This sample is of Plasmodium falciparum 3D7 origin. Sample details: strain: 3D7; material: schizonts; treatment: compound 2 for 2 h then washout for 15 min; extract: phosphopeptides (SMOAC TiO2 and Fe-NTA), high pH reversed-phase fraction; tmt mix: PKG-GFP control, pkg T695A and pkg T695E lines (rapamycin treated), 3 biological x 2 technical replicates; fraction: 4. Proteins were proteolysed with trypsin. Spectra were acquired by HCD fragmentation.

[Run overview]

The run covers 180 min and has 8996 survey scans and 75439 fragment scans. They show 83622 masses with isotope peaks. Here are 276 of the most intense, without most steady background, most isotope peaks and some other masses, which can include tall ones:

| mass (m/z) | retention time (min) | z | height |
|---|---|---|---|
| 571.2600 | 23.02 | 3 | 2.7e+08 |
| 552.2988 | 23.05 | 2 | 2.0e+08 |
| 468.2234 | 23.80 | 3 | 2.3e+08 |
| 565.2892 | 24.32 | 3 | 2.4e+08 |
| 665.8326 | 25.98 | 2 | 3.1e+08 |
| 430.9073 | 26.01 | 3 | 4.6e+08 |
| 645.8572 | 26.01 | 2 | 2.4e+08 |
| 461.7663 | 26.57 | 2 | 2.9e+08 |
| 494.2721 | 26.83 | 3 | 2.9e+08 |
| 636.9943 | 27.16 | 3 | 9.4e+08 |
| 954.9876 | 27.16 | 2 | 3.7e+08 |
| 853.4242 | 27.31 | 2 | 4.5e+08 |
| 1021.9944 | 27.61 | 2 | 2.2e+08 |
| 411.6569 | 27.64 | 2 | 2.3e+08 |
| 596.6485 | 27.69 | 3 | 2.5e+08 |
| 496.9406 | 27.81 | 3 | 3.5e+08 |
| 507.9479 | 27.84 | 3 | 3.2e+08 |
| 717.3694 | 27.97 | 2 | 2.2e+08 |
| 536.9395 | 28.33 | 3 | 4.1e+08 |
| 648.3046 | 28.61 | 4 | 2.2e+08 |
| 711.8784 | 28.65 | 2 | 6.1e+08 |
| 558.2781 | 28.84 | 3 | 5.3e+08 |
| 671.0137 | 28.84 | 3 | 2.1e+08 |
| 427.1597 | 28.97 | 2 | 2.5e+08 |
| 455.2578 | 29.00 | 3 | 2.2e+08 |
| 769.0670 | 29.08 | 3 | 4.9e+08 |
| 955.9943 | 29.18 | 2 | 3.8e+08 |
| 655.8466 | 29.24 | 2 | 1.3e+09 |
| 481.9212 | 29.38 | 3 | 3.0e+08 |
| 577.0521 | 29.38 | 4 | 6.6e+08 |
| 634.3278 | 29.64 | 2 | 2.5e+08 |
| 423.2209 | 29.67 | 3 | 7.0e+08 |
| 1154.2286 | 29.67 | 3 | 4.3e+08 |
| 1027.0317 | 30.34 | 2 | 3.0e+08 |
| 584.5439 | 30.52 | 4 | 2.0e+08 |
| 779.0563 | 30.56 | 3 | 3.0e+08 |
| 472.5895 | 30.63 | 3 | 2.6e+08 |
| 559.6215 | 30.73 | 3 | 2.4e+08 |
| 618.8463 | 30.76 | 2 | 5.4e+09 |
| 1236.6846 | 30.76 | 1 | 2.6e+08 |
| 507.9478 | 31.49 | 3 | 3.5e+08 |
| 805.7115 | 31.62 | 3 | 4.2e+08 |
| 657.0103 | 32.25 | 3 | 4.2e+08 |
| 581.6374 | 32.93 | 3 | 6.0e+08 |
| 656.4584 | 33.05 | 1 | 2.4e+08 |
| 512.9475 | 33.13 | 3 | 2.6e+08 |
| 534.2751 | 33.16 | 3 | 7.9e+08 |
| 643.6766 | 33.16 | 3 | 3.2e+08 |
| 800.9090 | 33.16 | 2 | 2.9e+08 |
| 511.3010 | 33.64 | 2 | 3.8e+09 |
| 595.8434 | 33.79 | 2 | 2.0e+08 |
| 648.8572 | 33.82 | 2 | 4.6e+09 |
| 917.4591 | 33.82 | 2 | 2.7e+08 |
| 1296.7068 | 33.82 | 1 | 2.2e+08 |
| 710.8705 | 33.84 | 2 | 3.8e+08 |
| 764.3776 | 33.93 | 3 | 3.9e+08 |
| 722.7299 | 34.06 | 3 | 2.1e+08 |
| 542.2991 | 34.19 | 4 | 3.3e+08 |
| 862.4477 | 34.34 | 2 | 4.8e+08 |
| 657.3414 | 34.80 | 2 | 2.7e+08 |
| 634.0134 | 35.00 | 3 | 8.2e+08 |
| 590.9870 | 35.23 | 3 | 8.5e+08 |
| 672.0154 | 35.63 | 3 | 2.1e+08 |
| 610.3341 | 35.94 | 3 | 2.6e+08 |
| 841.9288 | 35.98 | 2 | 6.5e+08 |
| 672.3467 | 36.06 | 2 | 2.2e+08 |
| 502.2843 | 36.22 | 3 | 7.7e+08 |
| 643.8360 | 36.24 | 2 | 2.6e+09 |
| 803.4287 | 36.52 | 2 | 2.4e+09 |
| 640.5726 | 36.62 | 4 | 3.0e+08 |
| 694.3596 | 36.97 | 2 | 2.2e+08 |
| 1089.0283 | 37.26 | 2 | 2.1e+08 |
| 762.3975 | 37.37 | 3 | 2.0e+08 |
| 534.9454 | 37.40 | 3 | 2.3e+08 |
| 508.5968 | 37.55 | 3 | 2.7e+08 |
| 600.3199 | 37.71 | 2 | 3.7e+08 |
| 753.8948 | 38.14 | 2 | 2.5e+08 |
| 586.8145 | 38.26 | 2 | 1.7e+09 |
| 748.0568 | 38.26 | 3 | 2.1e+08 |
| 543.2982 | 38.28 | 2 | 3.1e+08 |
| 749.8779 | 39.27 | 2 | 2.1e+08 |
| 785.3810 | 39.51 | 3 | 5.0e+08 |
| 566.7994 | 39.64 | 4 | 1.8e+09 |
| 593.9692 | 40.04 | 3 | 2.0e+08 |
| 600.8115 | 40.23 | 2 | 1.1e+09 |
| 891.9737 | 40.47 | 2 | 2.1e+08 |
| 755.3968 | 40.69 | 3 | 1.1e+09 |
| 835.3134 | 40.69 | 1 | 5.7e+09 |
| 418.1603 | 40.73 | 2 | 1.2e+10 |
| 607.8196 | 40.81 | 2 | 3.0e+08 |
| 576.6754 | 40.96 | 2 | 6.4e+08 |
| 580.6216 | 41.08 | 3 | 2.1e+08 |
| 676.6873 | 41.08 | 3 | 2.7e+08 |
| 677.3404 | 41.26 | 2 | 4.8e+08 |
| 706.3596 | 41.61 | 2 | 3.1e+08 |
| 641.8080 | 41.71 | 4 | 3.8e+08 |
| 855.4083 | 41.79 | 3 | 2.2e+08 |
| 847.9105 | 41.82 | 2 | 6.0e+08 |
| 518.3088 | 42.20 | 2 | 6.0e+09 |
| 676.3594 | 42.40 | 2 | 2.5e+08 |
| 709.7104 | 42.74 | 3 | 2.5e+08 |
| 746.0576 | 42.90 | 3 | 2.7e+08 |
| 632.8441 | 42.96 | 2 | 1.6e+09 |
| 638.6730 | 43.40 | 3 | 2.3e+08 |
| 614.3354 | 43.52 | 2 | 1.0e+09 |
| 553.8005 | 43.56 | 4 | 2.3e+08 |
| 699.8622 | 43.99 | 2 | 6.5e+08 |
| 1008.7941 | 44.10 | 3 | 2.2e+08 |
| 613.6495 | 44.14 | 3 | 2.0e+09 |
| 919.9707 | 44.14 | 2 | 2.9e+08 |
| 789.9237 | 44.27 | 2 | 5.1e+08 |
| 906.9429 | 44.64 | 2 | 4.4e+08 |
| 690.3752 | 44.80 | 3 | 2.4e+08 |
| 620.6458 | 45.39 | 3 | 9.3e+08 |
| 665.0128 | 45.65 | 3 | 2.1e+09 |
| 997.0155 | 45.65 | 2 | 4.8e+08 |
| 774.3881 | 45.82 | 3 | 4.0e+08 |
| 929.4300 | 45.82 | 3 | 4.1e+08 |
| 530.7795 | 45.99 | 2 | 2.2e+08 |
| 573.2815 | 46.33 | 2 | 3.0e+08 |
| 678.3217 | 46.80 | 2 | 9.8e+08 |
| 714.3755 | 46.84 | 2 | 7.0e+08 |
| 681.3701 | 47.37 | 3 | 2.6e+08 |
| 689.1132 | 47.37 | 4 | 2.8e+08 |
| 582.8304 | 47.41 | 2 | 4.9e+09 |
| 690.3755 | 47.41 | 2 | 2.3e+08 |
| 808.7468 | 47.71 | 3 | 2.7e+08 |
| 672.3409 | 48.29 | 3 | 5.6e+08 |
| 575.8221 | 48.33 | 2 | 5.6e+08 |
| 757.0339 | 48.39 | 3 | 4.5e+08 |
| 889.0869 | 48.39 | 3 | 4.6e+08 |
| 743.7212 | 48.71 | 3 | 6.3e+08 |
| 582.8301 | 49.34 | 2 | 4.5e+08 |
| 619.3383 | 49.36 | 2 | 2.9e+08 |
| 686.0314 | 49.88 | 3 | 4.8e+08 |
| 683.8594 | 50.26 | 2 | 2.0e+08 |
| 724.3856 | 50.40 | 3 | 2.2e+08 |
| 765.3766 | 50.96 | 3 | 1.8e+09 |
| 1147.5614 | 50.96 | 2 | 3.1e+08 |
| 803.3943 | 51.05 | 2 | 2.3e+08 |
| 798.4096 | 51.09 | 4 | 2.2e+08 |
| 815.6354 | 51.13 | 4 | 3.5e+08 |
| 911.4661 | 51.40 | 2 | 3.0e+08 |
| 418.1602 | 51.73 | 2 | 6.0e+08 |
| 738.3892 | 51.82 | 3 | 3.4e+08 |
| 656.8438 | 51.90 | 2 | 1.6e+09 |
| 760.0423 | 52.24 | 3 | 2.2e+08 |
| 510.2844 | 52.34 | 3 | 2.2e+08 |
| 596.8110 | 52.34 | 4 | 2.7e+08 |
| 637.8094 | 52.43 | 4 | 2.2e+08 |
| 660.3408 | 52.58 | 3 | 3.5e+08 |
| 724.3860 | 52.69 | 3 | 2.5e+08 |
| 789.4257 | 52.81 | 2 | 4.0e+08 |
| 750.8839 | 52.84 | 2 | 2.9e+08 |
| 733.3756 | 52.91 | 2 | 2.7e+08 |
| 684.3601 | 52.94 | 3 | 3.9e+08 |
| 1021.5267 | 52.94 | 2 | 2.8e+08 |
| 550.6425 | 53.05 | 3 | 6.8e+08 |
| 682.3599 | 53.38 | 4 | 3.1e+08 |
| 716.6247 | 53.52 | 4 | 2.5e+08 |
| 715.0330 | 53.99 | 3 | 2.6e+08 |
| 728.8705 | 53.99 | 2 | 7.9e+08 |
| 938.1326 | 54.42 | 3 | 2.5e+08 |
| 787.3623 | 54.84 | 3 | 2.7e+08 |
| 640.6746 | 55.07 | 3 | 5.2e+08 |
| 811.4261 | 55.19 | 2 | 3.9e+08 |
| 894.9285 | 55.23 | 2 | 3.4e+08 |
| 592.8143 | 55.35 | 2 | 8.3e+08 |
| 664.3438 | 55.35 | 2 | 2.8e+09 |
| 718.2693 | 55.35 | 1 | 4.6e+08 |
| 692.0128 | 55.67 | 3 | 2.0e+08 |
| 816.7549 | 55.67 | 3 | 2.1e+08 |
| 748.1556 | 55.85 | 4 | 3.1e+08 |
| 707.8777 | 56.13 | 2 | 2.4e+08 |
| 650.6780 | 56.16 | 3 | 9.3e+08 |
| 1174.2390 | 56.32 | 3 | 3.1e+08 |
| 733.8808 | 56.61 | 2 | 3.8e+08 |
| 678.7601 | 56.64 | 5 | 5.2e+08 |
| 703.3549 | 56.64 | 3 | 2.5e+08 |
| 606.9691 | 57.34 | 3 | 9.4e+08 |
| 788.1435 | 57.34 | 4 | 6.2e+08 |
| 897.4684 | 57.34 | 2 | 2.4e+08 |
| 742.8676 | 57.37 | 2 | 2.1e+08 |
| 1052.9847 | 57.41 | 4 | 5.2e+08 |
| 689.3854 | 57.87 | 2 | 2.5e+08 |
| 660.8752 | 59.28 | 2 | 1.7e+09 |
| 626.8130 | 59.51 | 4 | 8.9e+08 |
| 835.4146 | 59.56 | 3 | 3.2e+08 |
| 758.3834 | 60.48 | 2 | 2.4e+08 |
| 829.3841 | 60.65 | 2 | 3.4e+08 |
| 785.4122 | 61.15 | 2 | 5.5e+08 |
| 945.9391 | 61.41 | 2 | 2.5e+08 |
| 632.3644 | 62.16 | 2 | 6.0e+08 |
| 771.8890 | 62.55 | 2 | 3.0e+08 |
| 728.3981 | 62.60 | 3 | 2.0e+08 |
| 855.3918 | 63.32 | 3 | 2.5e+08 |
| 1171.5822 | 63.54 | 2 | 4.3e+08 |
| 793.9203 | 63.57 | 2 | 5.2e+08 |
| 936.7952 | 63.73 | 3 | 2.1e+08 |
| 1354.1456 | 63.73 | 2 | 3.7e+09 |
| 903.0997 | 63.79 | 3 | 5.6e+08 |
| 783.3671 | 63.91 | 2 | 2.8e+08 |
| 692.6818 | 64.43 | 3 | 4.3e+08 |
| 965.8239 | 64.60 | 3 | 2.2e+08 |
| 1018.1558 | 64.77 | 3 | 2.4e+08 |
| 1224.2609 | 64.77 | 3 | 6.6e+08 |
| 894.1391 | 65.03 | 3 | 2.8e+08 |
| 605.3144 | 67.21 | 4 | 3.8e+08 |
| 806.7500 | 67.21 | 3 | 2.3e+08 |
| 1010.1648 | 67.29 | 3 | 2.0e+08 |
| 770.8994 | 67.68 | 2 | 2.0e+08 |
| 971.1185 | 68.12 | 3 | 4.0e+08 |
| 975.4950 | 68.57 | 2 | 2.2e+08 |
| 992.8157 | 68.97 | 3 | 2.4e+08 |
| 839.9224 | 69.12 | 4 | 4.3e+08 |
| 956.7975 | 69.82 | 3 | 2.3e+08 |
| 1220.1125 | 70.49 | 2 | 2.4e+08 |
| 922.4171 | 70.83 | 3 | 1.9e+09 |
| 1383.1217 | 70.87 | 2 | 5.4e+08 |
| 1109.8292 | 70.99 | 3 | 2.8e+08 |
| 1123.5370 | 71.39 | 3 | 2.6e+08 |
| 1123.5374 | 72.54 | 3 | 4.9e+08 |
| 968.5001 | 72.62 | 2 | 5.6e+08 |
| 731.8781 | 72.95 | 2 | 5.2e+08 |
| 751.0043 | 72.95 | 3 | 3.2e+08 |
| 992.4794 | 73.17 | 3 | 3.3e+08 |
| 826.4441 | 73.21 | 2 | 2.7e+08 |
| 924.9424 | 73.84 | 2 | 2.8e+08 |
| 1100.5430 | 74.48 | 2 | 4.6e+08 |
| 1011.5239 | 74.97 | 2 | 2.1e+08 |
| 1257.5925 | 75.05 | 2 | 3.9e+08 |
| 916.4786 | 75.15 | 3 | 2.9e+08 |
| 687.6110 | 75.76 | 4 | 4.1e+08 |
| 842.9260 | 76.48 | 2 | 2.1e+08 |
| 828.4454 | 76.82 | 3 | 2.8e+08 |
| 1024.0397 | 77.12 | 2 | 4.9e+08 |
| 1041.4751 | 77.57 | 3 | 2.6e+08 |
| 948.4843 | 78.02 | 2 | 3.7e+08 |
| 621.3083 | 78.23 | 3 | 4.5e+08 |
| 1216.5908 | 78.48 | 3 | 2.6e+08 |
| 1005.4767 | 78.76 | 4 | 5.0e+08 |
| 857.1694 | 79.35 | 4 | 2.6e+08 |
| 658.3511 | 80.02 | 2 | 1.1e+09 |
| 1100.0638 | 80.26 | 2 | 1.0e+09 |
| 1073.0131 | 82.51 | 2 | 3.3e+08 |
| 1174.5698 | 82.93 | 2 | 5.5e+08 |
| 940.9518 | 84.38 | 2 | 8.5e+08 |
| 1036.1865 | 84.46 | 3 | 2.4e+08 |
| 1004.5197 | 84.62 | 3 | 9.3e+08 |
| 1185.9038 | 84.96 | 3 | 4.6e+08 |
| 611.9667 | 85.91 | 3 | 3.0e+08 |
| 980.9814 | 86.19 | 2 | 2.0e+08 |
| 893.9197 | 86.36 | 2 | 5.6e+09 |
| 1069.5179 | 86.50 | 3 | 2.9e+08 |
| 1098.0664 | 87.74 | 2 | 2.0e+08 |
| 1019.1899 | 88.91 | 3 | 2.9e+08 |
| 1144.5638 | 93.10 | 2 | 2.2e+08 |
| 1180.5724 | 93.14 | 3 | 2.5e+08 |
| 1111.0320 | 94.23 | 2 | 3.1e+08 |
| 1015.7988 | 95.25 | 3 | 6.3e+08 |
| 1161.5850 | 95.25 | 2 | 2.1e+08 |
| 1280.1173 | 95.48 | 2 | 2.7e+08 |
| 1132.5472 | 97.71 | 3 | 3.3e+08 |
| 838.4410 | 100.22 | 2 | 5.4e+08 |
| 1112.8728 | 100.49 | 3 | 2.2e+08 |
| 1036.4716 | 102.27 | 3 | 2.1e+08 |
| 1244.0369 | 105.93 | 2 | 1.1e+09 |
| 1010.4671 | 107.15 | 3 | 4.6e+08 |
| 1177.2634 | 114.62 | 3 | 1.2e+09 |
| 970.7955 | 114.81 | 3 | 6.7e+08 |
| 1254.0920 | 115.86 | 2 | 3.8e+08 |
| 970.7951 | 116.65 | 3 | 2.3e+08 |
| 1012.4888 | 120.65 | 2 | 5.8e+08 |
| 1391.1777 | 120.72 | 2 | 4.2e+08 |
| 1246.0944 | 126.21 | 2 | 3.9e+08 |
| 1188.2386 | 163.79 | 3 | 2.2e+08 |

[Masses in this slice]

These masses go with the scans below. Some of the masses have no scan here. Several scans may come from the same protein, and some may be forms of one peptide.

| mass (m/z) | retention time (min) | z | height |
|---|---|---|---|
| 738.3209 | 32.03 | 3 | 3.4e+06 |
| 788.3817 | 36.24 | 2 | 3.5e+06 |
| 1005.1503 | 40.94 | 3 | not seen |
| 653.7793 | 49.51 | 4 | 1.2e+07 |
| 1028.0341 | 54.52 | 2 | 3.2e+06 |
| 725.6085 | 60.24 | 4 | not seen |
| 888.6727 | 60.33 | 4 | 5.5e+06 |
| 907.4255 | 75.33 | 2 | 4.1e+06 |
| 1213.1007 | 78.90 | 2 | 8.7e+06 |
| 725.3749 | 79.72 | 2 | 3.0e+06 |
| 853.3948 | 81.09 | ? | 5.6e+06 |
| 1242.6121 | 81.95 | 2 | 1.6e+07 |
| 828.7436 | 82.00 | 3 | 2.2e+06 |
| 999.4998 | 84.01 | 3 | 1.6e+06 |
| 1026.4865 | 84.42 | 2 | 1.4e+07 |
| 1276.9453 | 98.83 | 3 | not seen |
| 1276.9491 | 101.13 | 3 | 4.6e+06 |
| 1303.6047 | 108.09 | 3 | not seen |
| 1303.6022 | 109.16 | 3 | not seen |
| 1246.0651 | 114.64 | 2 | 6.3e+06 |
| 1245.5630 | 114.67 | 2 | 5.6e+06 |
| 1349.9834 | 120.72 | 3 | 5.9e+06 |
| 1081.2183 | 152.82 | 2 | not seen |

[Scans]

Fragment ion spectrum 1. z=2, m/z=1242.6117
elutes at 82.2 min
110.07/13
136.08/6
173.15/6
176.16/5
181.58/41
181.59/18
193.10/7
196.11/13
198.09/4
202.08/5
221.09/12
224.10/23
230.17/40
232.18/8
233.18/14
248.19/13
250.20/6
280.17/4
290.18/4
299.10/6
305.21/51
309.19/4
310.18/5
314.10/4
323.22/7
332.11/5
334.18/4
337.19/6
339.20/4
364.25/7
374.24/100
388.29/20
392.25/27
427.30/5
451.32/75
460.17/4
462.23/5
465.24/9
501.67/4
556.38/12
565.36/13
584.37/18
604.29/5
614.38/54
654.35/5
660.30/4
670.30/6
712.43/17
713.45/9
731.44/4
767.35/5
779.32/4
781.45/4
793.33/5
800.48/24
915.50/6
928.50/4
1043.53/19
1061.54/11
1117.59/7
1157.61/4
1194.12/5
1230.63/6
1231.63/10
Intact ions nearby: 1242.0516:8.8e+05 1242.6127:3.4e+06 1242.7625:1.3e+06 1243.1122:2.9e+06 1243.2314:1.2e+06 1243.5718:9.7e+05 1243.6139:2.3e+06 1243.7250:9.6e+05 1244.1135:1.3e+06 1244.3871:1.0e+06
Peak labels: 451.32: y1, 614.38: y2, 713.45: y3, 800.48: y4, 915.50: y5, 1230.63: y8, 584.37: b3-H3PO4, 712.43: b4-H3PO4, 928.50: b6-H3PO4, 1043.53: b7-H3PO4, 654.35: a3, 314.10: internal SED-H2O, 332.11: internal SED, 339.20: internal PLQ, 460.17: internal QSED, 670.30: internal PLQSED, 136.08: immonium Y, 305.21: cleaved tag
Peptide call: [+304.2071]-S[+79.9663]PLQSEDINSNDSVYK[+304.2071]
Reliability: 99%

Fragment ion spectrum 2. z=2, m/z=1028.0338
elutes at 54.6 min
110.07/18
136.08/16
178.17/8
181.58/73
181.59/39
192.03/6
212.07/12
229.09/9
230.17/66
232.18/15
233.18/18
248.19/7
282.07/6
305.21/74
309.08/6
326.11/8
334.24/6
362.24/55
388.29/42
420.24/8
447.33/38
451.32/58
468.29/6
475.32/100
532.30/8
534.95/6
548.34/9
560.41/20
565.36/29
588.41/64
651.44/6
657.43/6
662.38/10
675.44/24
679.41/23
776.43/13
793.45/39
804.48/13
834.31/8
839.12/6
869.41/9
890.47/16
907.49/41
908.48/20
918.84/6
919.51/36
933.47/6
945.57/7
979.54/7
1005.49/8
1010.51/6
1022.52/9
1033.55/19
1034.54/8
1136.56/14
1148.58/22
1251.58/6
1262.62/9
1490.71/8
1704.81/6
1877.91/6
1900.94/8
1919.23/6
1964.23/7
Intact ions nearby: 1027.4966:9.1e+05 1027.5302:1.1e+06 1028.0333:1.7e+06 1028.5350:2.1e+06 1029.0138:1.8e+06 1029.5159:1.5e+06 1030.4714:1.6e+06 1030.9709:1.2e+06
Peak labels: 451.32: y1, 565.36: y2, 679.41: y3, 793.45: y4, 907.49: y5, 362.24: b1, 475.32: b2, 588.41: b3, 675.44: b4, 804.48: b5, 919.51: b6, 1033.55: b7, 548.34: y2-NH3, 662.38: y3-NH3, 776.43: y4-NH3, 890.47: y5-NH3, 657.43: b4-H2O, 334.24: a1, 447.33: a2, 560.41: a3, 229.09: internal NN, 305.21: cleaved tag
Peptide call: [+304.2071]-GLISEDNNNNNNK[+304.2071] with an M+1 precursor
Reliability: 90%

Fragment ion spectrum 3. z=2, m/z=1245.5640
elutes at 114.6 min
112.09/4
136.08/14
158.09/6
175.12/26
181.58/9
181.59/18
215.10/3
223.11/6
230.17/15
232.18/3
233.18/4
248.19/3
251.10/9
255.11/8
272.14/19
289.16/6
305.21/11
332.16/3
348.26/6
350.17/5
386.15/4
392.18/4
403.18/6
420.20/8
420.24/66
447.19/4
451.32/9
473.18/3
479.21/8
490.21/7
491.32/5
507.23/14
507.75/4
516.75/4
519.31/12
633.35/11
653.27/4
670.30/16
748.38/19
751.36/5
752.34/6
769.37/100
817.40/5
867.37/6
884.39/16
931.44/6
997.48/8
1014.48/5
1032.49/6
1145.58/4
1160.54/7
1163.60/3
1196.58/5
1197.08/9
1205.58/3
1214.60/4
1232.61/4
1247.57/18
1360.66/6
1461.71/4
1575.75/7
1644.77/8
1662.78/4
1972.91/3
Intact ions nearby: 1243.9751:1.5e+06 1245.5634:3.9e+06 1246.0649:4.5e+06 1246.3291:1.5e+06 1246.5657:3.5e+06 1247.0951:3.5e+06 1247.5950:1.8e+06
Peak labels: 175.12: y1, 289.16: y2, 420.20: y3, 507.23: y4, 670.30: y5, 769.37: y6, 884.39: y7, 997.48: y8, 1160.54: y9, 1247.57: y10, 1360.66: y11, 1461.71: y12, 1575.75: y13, 420.24: b1, 519.31: b2, 633.35: b3, 748.38: b4, 158.09: y1-NH3, 272.14: y2-NH3, 403.18: y3-NH3, 490.21: y4-NH3, 653.27: y5-NH3, 751.36: y6-H2O, 752.34: y6-NH3, 867.37: y7-NH3, 1644.77: y14-H3PO4, 1972.91: y17-H3PO4, 817.40: b5-H3PO4, 931.44: b6-H3PO4, 1032.49: b7-H3PO4, 1145.58: b8-H3PO4, 1232.61: b9-H3PO4, 491.32: a2, 1196.58: p-H3PO4++, 215.10: internal DV, 223.11: internal SY-CO, 251.10: internal SY, 332.16: internal VYS-H2O, 350.17: internal VYS, 392.18: internal YID, 479.21: internal SYID, 112.09: immonium R-NH3, 136.08: immonium Y, 305.21: cleaved tag, 1197.08: p-H3PO4++ iso1
Peptide call: [+304.2071]-DVNDS[+79.9663]NTISYIDVYSMNR
Reliability: 99%

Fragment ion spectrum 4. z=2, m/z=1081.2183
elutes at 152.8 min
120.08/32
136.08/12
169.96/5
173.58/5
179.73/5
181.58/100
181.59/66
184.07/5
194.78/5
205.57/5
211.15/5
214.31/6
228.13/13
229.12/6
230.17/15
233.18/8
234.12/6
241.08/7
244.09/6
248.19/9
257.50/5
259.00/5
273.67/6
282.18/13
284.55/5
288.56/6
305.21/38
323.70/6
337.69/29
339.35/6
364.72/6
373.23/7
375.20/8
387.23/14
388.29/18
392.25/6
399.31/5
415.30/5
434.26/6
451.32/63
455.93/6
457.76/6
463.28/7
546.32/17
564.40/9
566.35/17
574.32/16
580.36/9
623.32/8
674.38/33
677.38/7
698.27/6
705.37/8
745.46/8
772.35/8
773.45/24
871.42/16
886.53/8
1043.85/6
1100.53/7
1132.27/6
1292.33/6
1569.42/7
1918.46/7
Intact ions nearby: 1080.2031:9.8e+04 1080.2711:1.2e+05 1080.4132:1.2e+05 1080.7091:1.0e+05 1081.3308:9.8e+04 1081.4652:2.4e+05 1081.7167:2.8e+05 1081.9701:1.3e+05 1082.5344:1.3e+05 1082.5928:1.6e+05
Peak labels: no assignments
Peptide call: none found

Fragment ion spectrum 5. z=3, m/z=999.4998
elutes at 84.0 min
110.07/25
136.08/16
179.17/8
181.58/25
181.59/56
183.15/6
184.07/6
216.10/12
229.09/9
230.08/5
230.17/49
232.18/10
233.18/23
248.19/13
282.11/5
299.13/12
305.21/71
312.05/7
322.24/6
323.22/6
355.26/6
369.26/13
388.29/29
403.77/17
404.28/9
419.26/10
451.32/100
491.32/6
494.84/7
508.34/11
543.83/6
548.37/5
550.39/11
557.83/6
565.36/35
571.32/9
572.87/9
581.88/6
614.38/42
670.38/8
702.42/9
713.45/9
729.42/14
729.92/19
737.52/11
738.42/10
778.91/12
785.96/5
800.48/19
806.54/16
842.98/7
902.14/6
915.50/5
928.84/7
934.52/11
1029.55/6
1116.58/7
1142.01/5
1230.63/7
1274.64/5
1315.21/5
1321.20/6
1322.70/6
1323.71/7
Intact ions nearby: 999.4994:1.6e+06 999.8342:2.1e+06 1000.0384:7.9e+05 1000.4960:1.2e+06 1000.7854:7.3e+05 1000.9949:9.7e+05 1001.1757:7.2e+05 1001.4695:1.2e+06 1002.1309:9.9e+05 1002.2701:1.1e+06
Relative to scan 1, the neutral mass is about 512.27 Da heavier. Recurring here: scan 1's y1, y2, y3, y4, y5 and y8.
Peak labels: 451.32: y1, 614.38: y2, 713.45: y3, 800.48: y4, 915.50: y5, 1029.55: y6, 1116.58: y7, 1230.63: y8, 737.52: b1, 369.26: b1++, 557.83: b4++, 806.54: b2-H3PO4, 403.77: b2-H3PO4++, 572.87: b5-H3PO4++, 136.08: immonium Y, 305.21: cleaved tag
Peptide call: [+304.2071]-K[+304.2071]S[+79.9663]PLQS[+79.9663]EDINSNDSVYK[+304.2071]
Reliability: 95%

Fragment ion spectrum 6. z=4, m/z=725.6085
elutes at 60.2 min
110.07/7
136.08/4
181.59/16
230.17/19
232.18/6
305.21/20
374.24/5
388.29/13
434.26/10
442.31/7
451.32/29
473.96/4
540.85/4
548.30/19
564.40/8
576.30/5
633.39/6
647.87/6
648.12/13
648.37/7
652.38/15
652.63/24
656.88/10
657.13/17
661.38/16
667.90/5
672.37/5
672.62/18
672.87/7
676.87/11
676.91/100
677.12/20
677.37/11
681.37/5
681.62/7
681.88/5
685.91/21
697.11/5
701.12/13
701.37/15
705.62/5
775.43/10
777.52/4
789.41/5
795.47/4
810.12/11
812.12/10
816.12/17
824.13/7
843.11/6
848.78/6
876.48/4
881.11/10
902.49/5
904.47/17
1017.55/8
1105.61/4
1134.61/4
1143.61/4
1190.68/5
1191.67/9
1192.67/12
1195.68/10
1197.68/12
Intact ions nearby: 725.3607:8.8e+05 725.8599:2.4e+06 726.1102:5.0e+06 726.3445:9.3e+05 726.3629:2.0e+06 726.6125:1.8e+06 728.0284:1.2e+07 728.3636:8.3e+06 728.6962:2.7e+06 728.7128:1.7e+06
Peak labels: no assignments
Peptide call: no peptide assigned

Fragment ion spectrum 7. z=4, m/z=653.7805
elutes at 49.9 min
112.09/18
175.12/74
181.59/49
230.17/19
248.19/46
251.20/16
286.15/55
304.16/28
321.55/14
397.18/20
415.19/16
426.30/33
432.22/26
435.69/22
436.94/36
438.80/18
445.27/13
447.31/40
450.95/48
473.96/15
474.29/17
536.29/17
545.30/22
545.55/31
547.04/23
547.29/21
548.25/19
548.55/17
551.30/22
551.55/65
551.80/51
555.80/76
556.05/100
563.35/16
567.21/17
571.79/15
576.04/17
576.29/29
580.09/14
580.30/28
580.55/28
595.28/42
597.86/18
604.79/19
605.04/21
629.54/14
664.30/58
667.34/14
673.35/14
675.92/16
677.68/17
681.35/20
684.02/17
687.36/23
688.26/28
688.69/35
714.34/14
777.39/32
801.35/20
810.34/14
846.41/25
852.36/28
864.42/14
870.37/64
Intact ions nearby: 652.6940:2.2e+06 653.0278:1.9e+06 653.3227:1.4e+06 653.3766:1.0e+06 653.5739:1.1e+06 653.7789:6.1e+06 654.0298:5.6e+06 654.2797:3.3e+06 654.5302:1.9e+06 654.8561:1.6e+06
Peak labels: no assignments
Peptide call: no peptide assigned

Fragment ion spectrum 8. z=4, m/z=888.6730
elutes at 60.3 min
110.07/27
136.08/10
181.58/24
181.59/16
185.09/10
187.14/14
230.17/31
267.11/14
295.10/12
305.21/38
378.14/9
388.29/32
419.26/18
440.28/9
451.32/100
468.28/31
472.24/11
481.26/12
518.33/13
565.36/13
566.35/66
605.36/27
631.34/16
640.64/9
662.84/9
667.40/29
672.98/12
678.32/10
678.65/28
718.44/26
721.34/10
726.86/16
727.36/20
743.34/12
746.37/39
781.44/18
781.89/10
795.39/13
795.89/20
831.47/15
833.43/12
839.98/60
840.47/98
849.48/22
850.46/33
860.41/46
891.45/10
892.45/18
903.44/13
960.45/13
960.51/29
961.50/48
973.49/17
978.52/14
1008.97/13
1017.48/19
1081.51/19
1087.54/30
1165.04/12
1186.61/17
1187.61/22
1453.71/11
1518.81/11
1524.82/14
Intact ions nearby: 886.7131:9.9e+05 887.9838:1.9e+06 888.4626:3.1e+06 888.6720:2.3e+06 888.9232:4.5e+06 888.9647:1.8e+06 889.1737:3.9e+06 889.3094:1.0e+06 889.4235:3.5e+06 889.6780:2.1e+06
Peak labels: 451.32: y1, 566.35: y2, 667.40: y3, 781.44: y4, 468.28: b1, 631.34: b2, 746.37: b3, 860.41: b4, 973.49: b5, 1087.54: b6, 1186.61: b7, 726.86: b9++, 795.39: b10++, 678.32: b14+++, 850.46: y5-H3PO4, 978.52: y6-H3PO4, 440.28: a1, 110.07: immonium H, 136.08: immonium Y, 305.21: cleaved tag, 727.36: b9++ iso1, 795.89: b10++ iso1, 1187.61: b7 iso1
Peptide call: [+304.2071]-YYDNLNVHEHTNNNQTTLQS[+79.9663]NTDK[+304.2071]
Reliability: 95%

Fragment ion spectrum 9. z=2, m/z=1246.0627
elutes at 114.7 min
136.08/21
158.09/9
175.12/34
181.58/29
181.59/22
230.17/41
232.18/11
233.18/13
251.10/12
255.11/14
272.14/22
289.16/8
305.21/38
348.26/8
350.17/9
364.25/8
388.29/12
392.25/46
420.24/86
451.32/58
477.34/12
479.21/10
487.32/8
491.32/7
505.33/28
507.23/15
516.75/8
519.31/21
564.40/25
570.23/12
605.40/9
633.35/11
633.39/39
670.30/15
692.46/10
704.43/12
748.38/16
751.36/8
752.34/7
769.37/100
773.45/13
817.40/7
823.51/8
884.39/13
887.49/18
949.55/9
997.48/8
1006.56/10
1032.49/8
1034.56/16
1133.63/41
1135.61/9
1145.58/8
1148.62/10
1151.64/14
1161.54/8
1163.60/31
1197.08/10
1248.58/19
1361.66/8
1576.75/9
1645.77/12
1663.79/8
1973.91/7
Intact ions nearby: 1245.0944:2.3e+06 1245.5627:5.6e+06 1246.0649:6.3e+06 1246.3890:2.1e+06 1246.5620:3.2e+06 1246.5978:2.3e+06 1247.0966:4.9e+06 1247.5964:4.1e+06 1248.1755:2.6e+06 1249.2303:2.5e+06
Peak labels: 175.12: y1, 289.16: y2, 507.23: y4, 670.30: y5, 769.37: y6, 884.39: y7, 997.48: y8, 420.24: b1, 519.31: b2, 633.35: b3, 748.38: b4, 158.09: y1-NH3, 272.14: y2-NH3, 751.36: y6-H2O, 752.34: y6-NH3, 817.40: b5-H3PO4, 1032.49: b7-H3PO4, 1145.58: b8-H3PO4, 392.25: a1, 491.32: a2, 350.17: internal VYS, 479.21: internal SYID, 136.08: immonium Y, 305.21: cleaved tag
Peptide call: [+304.2071]-DVNDS[+79.9663]NTISYIDVYSMNR with an M+1 precursor
Reliability: 80%
Other contenders: [+304.2071]-DVNDSNT[+79.9663]ISYIDVYSMNR with an M+1 precursor (10%); [+304.2071]-DVNDSNTIS[+79.9663]YIDVYSMNR with an M+1 precursor (5%)
The doubt is over which residue is modified.

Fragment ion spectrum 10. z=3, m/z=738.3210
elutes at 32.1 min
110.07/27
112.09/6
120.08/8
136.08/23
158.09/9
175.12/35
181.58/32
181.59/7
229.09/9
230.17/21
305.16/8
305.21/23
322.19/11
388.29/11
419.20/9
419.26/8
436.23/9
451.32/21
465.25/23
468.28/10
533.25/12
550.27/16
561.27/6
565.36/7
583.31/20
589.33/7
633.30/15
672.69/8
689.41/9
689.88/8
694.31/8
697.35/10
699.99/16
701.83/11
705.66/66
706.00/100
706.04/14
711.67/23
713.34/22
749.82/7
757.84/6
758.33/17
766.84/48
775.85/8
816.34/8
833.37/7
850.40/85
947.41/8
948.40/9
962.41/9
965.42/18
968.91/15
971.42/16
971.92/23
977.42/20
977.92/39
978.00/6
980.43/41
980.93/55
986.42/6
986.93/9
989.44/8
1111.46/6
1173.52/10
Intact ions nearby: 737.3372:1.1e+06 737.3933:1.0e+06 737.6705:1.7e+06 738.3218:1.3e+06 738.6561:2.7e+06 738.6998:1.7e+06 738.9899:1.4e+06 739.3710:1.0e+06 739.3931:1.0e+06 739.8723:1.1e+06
Peak labels: 175.12: y1, 322.19: y2, 436.23: y3, 550.27: y4, 713.34: y5, 850.40: y6, 965.42: y7, 561.27: y8++, 468.28: b1, 583.31: b2, 697.35: b3, 158.09: y1-NH3, 305.16: y2-NH3, 419.20: y3-NH3, 533.25: y4-NH3, 833.37: y6-NH3, 947.41: y7-H2O, 948.40: y7-NH3, 766.84: y12-H3PO4++, 633.30: b8-H3PO4++, 701.83: b9-H3PO4++, 705.66: p-H3PO4+++, 229.09: internal NN, 110.07: immonium H, 112.09: immonium R-NH3, 120.08: immonium F, 136.08: immonium Y, 305.21: cleaved tag, 706.00: p-H3PO4+++ iso1
Peptide call: [+304.2071]-YDNNNS[+79.9663]RDHYNNFR
Reliability: 99%

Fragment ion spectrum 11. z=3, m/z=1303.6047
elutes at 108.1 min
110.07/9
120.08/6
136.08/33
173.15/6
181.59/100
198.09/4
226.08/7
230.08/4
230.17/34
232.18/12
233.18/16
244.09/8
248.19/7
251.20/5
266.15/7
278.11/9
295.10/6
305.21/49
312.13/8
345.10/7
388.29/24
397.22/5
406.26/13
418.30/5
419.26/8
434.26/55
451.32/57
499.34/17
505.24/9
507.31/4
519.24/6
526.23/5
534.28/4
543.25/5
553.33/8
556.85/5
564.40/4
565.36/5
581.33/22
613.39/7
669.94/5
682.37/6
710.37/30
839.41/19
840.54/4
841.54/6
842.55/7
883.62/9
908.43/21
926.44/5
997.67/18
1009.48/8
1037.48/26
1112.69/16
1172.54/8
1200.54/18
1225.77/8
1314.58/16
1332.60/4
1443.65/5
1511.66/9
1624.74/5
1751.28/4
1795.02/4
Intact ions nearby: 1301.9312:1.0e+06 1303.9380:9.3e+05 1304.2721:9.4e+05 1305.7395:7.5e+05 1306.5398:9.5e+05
Peak labels: 451.32: y1, 883.62: y2, 997.67: y3, 499.34: y3++, 1112.69: y4, 556.85: y4++, 1225.77: y5, 613.39: y5++, 669.94: y6++, 434.26: b1, 581.33: b2, 710.37: b3, 839.41: b4, 908.43: b5-H3PO4, 1037.48: b6-H3PO4, 1200.54: b7-H3PO4, 1314.58: b8-H3PO4, 406.26: a1, 553.33: a2, 682.37: a3, 226.08: internal NE-H2O, 230.08: internal ND, 244.09: internal NE, 278.11: internal YN, 345.10: internal NDD, 120.08: immonium F, 136.08: immonium Y, 305.21: cleaved tag
Peptide call: [+304.2071]-EFEES[+79.9663]EYNQS[+79.9663]IYNENDDIIDNK[+304.2071]K[+304.2071]
Reliability: 65%
Other contenders: [+304.2071]-EFEES[+79.9663]EYNQSIY[+79.9663]NENDDIIDNK[+304.2071]K[+304.2071] (25%); [+304.2071]-EFEESEYNQS[+79.9663]IY[+79.9663]NENDDIIDNK[+304.2071]K[+304.2071] (10%)
The doubt is over which residue is modified.

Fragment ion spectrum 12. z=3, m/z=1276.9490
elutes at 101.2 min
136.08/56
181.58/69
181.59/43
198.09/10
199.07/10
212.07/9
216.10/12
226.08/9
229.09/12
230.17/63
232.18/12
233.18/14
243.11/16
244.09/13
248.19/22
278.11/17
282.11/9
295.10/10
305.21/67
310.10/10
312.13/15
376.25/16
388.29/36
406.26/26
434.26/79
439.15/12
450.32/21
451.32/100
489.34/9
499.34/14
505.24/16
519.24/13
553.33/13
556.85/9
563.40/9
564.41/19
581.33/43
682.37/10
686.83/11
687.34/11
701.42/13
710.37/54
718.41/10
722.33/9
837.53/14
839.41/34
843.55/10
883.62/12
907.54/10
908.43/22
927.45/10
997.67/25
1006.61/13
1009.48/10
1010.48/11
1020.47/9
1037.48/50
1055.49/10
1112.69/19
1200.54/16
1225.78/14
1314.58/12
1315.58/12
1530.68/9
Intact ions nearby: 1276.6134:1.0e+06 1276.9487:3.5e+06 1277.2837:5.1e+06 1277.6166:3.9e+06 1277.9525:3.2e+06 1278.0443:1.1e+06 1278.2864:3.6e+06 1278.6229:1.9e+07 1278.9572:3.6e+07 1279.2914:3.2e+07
Peak labels: 451.32: y1, 883.62: y2, 997.67: y3, 499.34: y3++, 1112.69: y4, 556.85: y4++, 1225.78: y5, 434.26: b1, 581.33: b2, 710.37: b3, 839.41: b4, 908.43: b5-H3PO4, 1037.48: b6-H3PO4, 1200.54: b7-H3PO4, 1314.58: b8-H3PO4, 406.26: a1, 553.33: a2, 682.37: a3, 198.09: internal QS-H2O, 216.10: internal QS, 226.08: internal NE-H2O, 243.11: internal NQ, 244.09: internal NE, 278.11: internal YN, 136.08: immonium Y, 305.21: cleaved tag, 1315.58: b8-H3PO4 iso1
Peptide call: [+304.2071]-EFEES[+79.9663]EYNQSIYNENDDIIDNK[+304.2071]K[+304.2071]
Reliability: 90%
Other contenders: [+304.2071]-EFEESEYNQS[+79.9663]IYNENDDIIDNK[+304.2071]K[+304.2071] (5%)
The doubt is over which residue is modified.

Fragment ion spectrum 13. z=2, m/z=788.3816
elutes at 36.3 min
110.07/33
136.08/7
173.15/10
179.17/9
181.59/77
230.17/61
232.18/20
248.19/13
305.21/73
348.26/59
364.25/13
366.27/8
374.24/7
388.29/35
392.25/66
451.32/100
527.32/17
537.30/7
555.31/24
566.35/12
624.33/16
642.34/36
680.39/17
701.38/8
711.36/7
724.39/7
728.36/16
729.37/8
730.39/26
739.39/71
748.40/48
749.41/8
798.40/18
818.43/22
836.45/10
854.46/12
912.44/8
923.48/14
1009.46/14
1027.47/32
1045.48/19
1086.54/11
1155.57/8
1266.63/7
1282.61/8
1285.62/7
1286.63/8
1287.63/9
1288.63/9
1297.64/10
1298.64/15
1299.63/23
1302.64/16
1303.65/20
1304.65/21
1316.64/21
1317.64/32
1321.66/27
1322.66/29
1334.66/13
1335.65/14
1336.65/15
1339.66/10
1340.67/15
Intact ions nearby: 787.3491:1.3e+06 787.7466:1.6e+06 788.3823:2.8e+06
Peak labels: 451.32: y1, 566.35: y2, 680.39: y3, 392.25: b1, 555.31: b2, 642.34: b3, 729.37: b4, 749.41: y4-H3PO4, 836.45: y5-H3PO4, 923.48: y6-H3PO4, 1086.54: y7-H3PO4, 537.30: b2-H2O, 624.33: b3-H2O, 711.36: b4-H2O, 798.40: b5-H3PO4, 912.44: b6-H3PO4, 1027.47: b7-H3PO4, 364.25: a1, 527.32: a2, 701.38: a4, 739.39: p-H3PO4++, 136.08: immonium Y, 305.21: cleaved tag
Peptide call: [+304.2071]-SYSSS[+79.9663]NDK[+304.2071]
Reliability: 98%

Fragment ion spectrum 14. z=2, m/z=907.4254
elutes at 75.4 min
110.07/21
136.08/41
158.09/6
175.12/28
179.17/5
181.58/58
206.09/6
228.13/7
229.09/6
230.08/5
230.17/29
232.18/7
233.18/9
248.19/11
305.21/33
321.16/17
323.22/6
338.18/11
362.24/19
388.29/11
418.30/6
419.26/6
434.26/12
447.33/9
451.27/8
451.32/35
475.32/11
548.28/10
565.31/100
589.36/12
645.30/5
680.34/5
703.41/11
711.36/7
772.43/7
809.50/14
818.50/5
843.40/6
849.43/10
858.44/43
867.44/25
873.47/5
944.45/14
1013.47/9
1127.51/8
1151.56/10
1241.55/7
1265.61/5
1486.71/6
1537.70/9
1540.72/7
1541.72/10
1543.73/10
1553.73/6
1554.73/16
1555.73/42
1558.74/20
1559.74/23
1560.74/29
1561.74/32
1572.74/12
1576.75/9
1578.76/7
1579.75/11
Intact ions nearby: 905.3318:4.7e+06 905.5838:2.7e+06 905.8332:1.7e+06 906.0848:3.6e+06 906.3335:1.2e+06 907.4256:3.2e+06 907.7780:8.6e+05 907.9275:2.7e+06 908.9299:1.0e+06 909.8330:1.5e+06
Peak labels: 175.12: y1, 338.18: y2, 451.27: y3, 565.31: y4, 680.34: y5, 843.40: y6, 944.45: y7, 362.24: b1, 475.32: b2, 589.36: b3, 703.41: b4, 158.09: y1-NH3, 321.16: y2-NH3, 548.28: y4-NH3, 1013.47: y8-H3PO4, 1127.51: y9-H3PO4, 1241.55: y10-H3PO4, 772.43: b5-H3PO4, 873.47: b6-H3PO4, 1151.56: b8-H3PO4, 1265.61: b9-H3PO4, 447.33: a2, 858.44: p-H3PO4++, 228.13: internal IN, 229.09: internal NN, 230.08: internal DN, 136.08: immonium Y, 305.21: cleaved tag
Peptide call: [+304.2071]-GINNS[+79.9663]TYDNIYR
Reliability: 98%

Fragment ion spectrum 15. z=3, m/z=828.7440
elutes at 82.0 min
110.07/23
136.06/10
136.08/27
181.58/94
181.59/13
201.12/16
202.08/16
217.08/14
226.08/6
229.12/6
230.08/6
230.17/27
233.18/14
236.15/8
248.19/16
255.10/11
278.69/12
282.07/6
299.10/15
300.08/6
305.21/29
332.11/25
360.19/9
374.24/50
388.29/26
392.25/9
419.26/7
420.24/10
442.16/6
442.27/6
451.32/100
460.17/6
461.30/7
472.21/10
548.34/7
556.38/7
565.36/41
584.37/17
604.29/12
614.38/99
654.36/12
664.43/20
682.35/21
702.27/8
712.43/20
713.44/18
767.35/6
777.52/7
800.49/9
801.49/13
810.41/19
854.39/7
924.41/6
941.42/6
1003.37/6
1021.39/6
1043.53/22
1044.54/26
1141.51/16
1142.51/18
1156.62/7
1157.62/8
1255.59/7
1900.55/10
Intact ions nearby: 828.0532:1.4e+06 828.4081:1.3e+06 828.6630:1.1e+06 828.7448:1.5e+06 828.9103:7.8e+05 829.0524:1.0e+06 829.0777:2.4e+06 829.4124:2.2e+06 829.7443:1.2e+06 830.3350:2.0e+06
Same neutral mass as scan 1, in a different charge state and at about the same time. Recurring here: scan 1's y1, y2 and y4.
Peak labels: 451.32: y1, 614.38: y2, 800.49: y4, 472.21: b1, 682.35: b3, 810.41: b4, 1141.51: b7, 584.37: b3-H3PO4, 712.43: b4-H3PO4, 1043.53: b7-H3PO4, 1156.62: b8-H3PO4, 654.36: a3, 332.11: internal SED, 460.17: internal QSED, 136.08: immonium Y, 305.21: cleaved tag, 1044.54: b7-H3PO4 iso1, 1142.51: b7 iso1, 1157.62: b8-H3PO4 iso1
Peptide call: [+304.2071]-S[+79.9663]PLQSEDINSNDSVYK[+304.2071]
Reliability: 99%

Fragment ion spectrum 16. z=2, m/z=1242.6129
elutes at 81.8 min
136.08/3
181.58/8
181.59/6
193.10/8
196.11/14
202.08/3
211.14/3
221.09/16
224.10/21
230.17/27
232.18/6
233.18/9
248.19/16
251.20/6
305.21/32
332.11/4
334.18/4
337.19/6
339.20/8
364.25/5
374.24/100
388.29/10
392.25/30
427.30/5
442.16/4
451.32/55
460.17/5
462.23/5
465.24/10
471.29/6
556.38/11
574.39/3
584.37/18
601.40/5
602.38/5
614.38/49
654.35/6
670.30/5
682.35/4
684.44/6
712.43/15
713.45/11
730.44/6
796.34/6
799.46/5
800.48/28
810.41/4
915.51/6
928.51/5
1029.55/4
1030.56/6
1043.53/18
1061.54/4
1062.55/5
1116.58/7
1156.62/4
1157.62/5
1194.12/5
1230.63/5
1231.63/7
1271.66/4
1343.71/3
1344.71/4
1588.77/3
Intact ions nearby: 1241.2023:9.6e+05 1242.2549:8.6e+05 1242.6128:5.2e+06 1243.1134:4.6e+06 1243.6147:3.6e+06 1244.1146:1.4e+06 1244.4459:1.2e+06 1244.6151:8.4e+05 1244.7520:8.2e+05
The same neutral mass as scan 15, in a different charge state and at about the same time. The peaks in common include that scan's b3, b4, y1, y2 and y4.
Peak labels: 451.32: y1, 614.38: y2, 713.45: y3, 800.48: y4, 915.51: y5, 1029.55: y6, 1116.58: y7, 1230.63: y8, 1343.71: y9, 682.35: b3, 810.41: b4, 471.29: b2-H3PO4, 584.37: b3-H3PO4, 712.43: b4-H3PO4, 799.46: b5-H3PO4, 928.51: b6-H3PO4, 1043.53: b7-H3PO4, 1156.62: b8-H3PO4, 654.35: a3, 332.11: internal SED, 339.20: internal PLQ, 460.17: internal QSED, 670.30: internal PLQSED, 136.08: immonium Y, 305.21: cleaved tag, 1157.62: b8-H3PO4 iso1, 1231.63: y8 iso1, 1344.71: y9 iso1
Peptide call: [+304.2071]-S[+79.9663]PLQSEDINSNDSVYK[+304.2071]
Reliability: 98%

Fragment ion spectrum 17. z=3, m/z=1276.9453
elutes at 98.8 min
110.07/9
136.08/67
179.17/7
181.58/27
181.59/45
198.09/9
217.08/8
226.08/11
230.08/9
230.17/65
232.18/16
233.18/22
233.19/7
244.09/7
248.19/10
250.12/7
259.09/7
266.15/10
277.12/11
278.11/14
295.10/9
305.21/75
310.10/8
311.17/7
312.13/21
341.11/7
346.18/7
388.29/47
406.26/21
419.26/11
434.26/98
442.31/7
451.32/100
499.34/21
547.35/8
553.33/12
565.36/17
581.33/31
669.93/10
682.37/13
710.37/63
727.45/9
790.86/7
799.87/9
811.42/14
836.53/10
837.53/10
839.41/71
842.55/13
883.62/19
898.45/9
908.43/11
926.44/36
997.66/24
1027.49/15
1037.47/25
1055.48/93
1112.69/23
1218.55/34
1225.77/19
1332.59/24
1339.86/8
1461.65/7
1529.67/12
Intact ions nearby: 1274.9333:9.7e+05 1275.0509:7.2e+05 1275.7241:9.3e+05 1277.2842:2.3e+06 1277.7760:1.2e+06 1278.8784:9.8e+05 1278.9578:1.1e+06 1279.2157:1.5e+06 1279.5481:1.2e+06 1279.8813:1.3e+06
Same precursor as scan 12, but 2 min earlier. A modification may sit on another residue here, which would move the fragments between the two sites. Recurring here: that scan's b3, b4, y1, y2, y3, y3++, y4 and y5.
Peak labels: 451.32: y1, 883.62: y2, 442.31: y2++, 997.66: y3, 499.34: y3++, 1112.69: y4, 1225.77: y5, 669.93: y6++, 727.45: y7++, 434.26: b1, 581.33: b2, 710.37: b3, 839.41: b4, 926.44: b5, 1055.48: b6, 1218.55: b7, 1332.59: b8, 908.43: b5-H2O, 1037.47: b6-H2O, 1529.67: b10-H3PO4, 406.26: a1, 553.33: a2, 682.37: a3, 811.42: a4, 898.45: a5, 1027.49: a6, 217.08: internal ES, 226.08: internal NE-H2O, 230.08: internal ND, 244.09: internal NE, 250.12: internal YN-CO, 259.09: internal EE, 277.12: internal FE, 278.11: internal YN, 547.35: internal NK[+304.2071], 136.08: immonium Y, 305.21: cleaved tag
Peptide call: [+304.2071]-EFEESEYNQS[+79.9663]IYNENDDIIDNK[+304.2071]K[+304.2071]
Reliability: 85%
Other contenders: [+304.2071]-EFEESEYNQSIY[+79.9663]NENDDIIDNK[+304.2071]K[+304.2071] (10%)
The doubt is over which residue is modified.

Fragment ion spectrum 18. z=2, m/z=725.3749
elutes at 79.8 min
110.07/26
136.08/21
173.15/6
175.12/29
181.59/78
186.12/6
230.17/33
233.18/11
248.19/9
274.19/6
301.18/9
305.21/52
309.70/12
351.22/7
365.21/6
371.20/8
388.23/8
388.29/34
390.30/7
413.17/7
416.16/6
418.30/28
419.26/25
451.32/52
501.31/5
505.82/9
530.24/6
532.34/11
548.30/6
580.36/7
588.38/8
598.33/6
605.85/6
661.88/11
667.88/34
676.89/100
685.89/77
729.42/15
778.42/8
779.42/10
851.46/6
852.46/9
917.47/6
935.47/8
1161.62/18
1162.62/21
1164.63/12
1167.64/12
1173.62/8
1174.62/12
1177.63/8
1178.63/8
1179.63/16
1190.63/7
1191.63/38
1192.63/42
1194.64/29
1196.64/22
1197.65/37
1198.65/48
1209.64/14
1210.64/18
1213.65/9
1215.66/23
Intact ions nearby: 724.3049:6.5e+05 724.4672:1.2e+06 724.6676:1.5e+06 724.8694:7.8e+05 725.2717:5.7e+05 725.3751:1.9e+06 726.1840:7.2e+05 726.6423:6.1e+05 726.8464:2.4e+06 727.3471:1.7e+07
Peak labels: 175.12: y1, 274.19: y2, 388.23: y3, 501.31: y4, 778.42: y6, 418.30: b1, 371.20: y3-NH3, 598.33: y5-NH3, 851.46: b5-H3PO4, 390.30: a1, 136.08: immonium Y, 305.21: cleaved tag
Peptide call: [+304.2071]-LSS[+79.9663]YNINVR
Reliability: 45%
Other contenders: [+304.2071]-LS[+79.9663]SYNINVR (40%)
The doubt is over which residue is modified.

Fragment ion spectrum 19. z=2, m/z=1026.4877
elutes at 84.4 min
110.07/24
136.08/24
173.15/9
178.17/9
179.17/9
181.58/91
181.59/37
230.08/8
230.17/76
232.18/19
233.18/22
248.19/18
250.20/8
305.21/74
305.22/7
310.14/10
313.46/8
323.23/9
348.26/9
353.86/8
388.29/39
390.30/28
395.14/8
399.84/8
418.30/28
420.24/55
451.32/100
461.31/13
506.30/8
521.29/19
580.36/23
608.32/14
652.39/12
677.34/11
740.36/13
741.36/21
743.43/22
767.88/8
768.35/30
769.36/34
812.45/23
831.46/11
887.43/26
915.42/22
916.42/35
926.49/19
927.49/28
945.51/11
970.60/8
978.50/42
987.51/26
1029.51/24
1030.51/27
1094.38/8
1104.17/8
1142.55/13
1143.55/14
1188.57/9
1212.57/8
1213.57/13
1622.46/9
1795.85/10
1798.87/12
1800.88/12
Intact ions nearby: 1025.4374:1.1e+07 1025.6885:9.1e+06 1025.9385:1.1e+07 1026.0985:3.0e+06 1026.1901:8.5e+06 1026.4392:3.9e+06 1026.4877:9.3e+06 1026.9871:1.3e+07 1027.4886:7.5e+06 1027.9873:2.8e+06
Peak labels: 451.32: y1, 580.36: y2, 743.43: y3, 420.24: b1, 521.29: b2, 608.32: b3, 768.35: b4, 915.42: b5, 1142.55: b7, 812.45: y4-H3PO4, 926.49: y5-H3PO4, 767.88: y10-H3PO4++, 740.36: a4, 887.43: a5, 395.14: internal SC[+57.0215]F, 136.08: immonium Y, 305.21: cleaved tag, 1143.55: b7 iso1
Peptide call: [+304.2071]-DTSC[+57.0215]FINS[+79.9663]YEK[+304.2071]
Reliability: 99%

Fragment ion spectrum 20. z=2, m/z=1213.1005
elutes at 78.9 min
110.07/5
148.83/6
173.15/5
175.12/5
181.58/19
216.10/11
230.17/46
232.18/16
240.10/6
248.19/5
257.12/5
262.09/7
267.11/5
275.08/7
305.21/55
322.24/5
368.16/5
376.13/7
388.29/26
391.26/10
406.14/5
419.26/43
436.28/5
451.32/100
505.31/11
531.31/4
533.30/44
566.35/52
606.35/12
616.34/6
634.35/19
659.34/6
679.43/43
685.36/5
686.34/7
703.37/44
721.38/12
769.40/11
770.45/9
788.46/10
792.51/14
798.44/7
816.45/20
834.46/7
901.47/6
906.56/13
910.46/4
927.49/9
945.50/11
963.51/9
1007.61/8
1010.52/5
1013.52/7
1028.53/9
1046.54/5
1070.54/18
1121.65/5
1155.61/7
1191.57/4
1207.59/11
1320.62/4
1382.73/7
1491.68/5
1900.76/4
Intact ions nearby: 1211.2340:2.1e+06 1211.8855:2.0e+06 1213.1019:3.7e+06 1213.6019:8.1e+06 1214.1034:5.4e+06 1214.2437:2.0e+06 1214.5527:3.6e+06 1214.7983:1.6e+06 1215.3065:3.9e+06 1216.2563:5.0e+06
Peak labels: 451.32: y1, 566.35: y2, 679.43: y3, 792.51: y4, 906.56: y5, 1007.61: y6, 1121.65: y7, 419.26: b1, 533.30: b2, 634.35: b3, 721.38: b4, 834.46: b5, 963.51: b6, 616.34: b3-H2O, 703.37: b4-H2O, 816.45: b5-H2O, 945.50: b6-H2O, 1046.54: b7-H3PO4, 1320.62: b9-H3PO4, 391.26: a1, 505.31: a2, 606.35: a3, 216.10: internal NT, 275.08: internal C[+57.0215]N, 376.13: internal C[+57.0215]NT, 305.21: cleaved tag
Peptide call: [+304.2071]-NNTSIET[+79.9663]C[+57.0215]NTNIIDK[+304.2071]
Reliability: 95%

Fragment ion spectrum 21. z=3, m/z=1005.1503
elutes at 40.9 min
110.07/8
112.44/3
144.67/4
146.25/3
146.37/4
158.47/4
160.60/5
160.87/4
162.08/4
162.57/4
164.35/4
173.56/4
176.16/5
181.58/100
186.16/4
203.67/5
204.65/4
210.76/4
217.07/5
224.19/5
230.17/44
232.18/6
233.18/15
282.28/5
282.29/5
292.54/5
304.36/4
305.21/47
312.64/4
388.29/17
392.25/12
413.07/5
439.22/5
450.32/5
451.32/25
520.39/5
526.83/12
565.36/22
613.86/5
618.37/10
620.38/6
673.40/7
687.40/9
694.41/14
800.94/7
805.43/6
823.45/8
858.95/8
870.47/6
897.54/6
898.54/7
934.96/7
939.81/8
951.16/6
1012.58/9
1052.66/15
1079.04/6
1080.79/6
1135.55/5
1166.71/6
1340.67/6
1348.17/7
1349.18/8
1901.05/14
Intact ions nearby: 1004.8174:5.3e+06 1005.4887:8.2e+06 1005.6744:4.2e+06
Peak labels: no assignments
Peptide call: no confident match

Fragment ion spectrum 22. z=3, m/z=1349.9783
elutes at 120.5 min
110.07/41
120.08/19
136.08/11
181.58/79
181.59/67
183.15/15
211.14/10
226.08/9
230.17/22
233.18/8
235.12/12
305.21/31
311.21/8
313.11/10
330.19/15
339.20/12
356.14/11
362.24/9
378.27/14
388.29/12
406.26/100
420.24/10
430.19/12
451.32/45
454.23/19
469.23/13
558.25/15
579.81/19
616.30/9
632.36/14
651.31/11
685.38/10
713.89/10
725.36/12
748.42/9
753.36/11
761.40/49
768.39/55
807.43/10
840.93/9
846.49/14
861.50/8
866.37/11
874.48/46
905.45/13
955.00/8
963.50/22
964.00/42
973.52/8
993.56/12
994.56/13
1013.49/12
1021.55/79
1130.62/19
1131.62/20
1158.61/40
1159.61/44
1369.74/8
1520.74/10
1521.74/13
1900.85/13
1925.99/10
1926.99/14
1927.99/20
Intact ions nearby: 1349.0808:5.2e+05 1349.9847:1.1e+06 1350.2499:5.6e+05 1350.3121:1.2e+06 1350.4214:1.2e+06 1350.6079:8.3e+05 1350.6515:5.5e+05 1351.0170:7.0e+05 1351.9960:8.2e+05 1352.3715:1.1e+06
Peak labels: no assignments
Peptide call: unknown

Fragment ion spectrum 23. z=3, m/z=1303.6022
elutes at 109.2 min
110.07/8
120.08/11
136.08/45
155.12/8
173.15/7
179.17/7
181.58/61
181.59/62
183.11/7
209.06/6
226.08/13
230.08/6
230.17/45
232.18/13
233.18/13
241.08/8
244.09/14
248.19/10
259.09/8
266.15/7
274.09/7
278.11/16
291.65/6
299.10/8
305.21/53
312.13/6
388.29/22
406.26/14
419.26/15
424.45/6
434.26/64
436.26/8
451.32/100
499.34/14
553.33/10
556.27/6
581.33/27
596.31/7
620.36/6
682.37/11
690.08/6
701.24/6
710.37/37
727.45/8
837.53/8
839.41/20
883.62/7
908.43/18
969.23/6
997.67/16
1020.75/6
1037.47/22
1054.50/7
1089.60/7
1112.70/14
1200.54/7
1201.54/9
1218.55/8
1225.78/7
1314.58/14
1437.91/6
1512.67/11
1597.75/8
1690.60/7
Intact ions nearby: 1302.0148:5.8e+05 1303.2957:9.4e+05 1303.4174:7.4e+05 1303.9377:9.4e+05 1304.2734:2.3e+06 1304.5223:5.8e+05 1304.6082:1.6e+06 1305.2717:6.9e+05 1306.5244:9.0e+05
Compared with scan 12, the neutral mass is about 79.96 Da heavier. Shared peaks include scan 12's b3, b4, y1, y2, y3, y3++, y4 and y5.
Peak labels: 451.32: y1, 883.62: y2, 997.67: y3, 499.34: y3++, 1112.70: y4, 1225.78: y5, 727.45: y7++, 434.26: b1, 581.33: b2, 710.37: b3, 839.41: b4, 908.43: b5-H3PO4, 1037.47: b6-H3PO4, 1200.54: b7-H3PO4, 1314.58: b8-H3PO4, 1690.60: b10-NH3, 406.26: a1, 553.33: a2, 682.37: a3, 226.08: internal NE-H2O, 230.08: internal ND, 241.08: internal EE-H2O, 244.09: internal NE, 259.09: internal EE, 278.11: internal YN, 120.08: immonium F, 136.08: immonium Y, 305.21: cleaved tag, 1201.54: b7-H3PO4 iso1
Peptide call: [+304.2071]-EFEES[+79.9663]EYNQS[+79.9663]IYNENDDIIDNK[+304.2071]K[+304.2071]
Reliability: 65%
Other contenders: [+304.2071]-EFEES[+79.9663]EYNQSIY[+79.9663]NENDDIIDNK[+304.2071]K[+304.2071] (25%); [+304.2071]-EFEESEYNQS[+79.9663]IY[+79.9663]NENDDIIDNK[+304.2071]K[+304.2071] (5%)
The doubt is over which residue is modified.

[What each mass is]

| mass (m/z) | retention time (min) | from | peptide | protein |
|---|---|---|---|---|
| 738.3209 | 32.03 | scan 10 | [+304.2071]-YDNNNS[+79.9663]RDHYNNFR | histone deacetylase (A0A144A4T0) |
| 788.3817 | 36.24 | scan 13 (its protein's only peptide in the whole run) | [+304.2071]-SYSSS[+79.9663]NDK[+304.2071] | Signal peptidase complex subunit 1 (Q8ILC7) (rests on one peptide) |
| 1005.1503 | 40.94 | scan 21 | unassigned | - |
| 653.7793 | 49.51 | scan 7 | unassigned | - |
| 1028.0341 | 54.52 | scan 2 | [+304.2071]-GLISEDNNNNNNK[+304.2071] with an M+1 precursor | AP2 domain transcription factor, putative (Q8IIS4) |
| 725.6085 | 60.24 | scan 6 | unassigned | - |
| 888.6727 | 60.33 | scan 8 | [+304.2071]-YYDNLNVHEHTNNNQTTLQS[+79.9663]NTDK[+304.2071] | histone deacetylase (A0A144A4T0) |
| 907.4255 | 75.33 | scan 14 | [+304.2071]-GINNS[+79.9663]TYDNIYR | histone deacetylase (A0A144A4T0) |
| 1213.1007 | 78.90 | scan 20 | [+304.2071]-NNTSIET[+79.9663]C[+57.0215]NTNIIDK[+304.2071] | histone deacetylase (A0A144A4T0) |
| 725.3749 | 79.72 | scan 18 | [+304.2071]-LSS[+79.9663]YNINVR (site uncertain) | histone deacetylase (A0A144A4T0) |
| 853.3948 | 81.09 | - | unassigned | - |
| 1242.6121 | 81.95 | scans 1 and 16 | [+304.2071]-S[+79.9663]PLQSEDINSNDSVYK[+304.2071] | Uncharacterized protein (Q8IIE2) |
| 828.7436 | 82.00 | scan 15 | [+304.2071]-S[+79.9663]PLQSEDINSNDSVYK[+304.2071] | Uncharacterized protein (Q8IIE2) |
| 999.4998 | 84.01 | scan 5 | [+304.2071]-K[+304.2071]S[+79.9663]PLQS[+79.9663]EDINSNDSVYK[+304.2071] | Uncharacterized protein (Q8IIE2) |
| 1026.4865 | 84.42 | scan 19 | [+304.2071]-DTSC[+57.0215]FINS[+79.9663]YEK[+304.2071] | histone deacetylase (A0A144A4T0) |
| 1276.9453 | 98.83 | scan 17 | [+304.2071]-EFEESEYNQS[+79.9663]IYNENDDIIDNK[+304.2071]K[+304.2071] (site uncertain) | Uncharacterized protein (Q8IIE2) |
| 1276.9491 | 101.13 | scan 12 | [+304.2071]-EFEES[+79.9663]EYNQSIYNENDDIIDNK[+304.2071]K[+304.2071] (site uncertain) | Uncharacterized protein (Q8IIE2) |
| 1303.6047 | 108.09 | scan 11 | [+304.2071]-EFEES[+79.9663]EYNQS[+79.9663]IYNENDDIIDNK[+304.2071]K[+304.2071] (site uncertain) | Uncharacterized protein (Q8IIE2) |
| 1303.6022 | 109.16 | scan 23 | [+304.2071]-EFEES[+79.9663]EYNQS[+79.9663]IYNENDDIIDNK[+304.2071]K[+304.2071] (site uncertain) | Uncharacterized protein (Q8IIE2) |
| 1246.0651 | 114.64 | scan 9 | [+304.2071]-DVNDS[+79.9663]NTISYIDVYSMNR with an M+1 precursor (site uncertain) | histone deacetylase (A0A144A4T0) |
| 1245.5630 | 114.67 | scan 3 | [+304.2071]-DVNDS[+79.9663]NTISYIDVYSMNR | histone deacetylase (A0A144A4T0) |
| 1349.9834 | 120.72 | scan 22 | unassigned | - |
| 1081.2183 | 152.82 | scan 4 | unassigned | - |

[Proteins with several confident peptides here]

- Scans 1, 5, 11, 12, 15, 16, 17 and 23: 3 peptides of Uncharacterized protein (PF3D7_1122400, Q8IIE2). These scans cover residues 34-56 and 103-119 of its 851 residues.
- Scans 3, 8, 9, 10, 14, 18, 19 and 20: 7 peptides of histone deacetylase (PF3D7_1472200, A0A144A4T0). These scans cover residues 132-149, 259-270, 407-420, 926-936, 1548-1556 and 2037-2075 of its 2251 residues.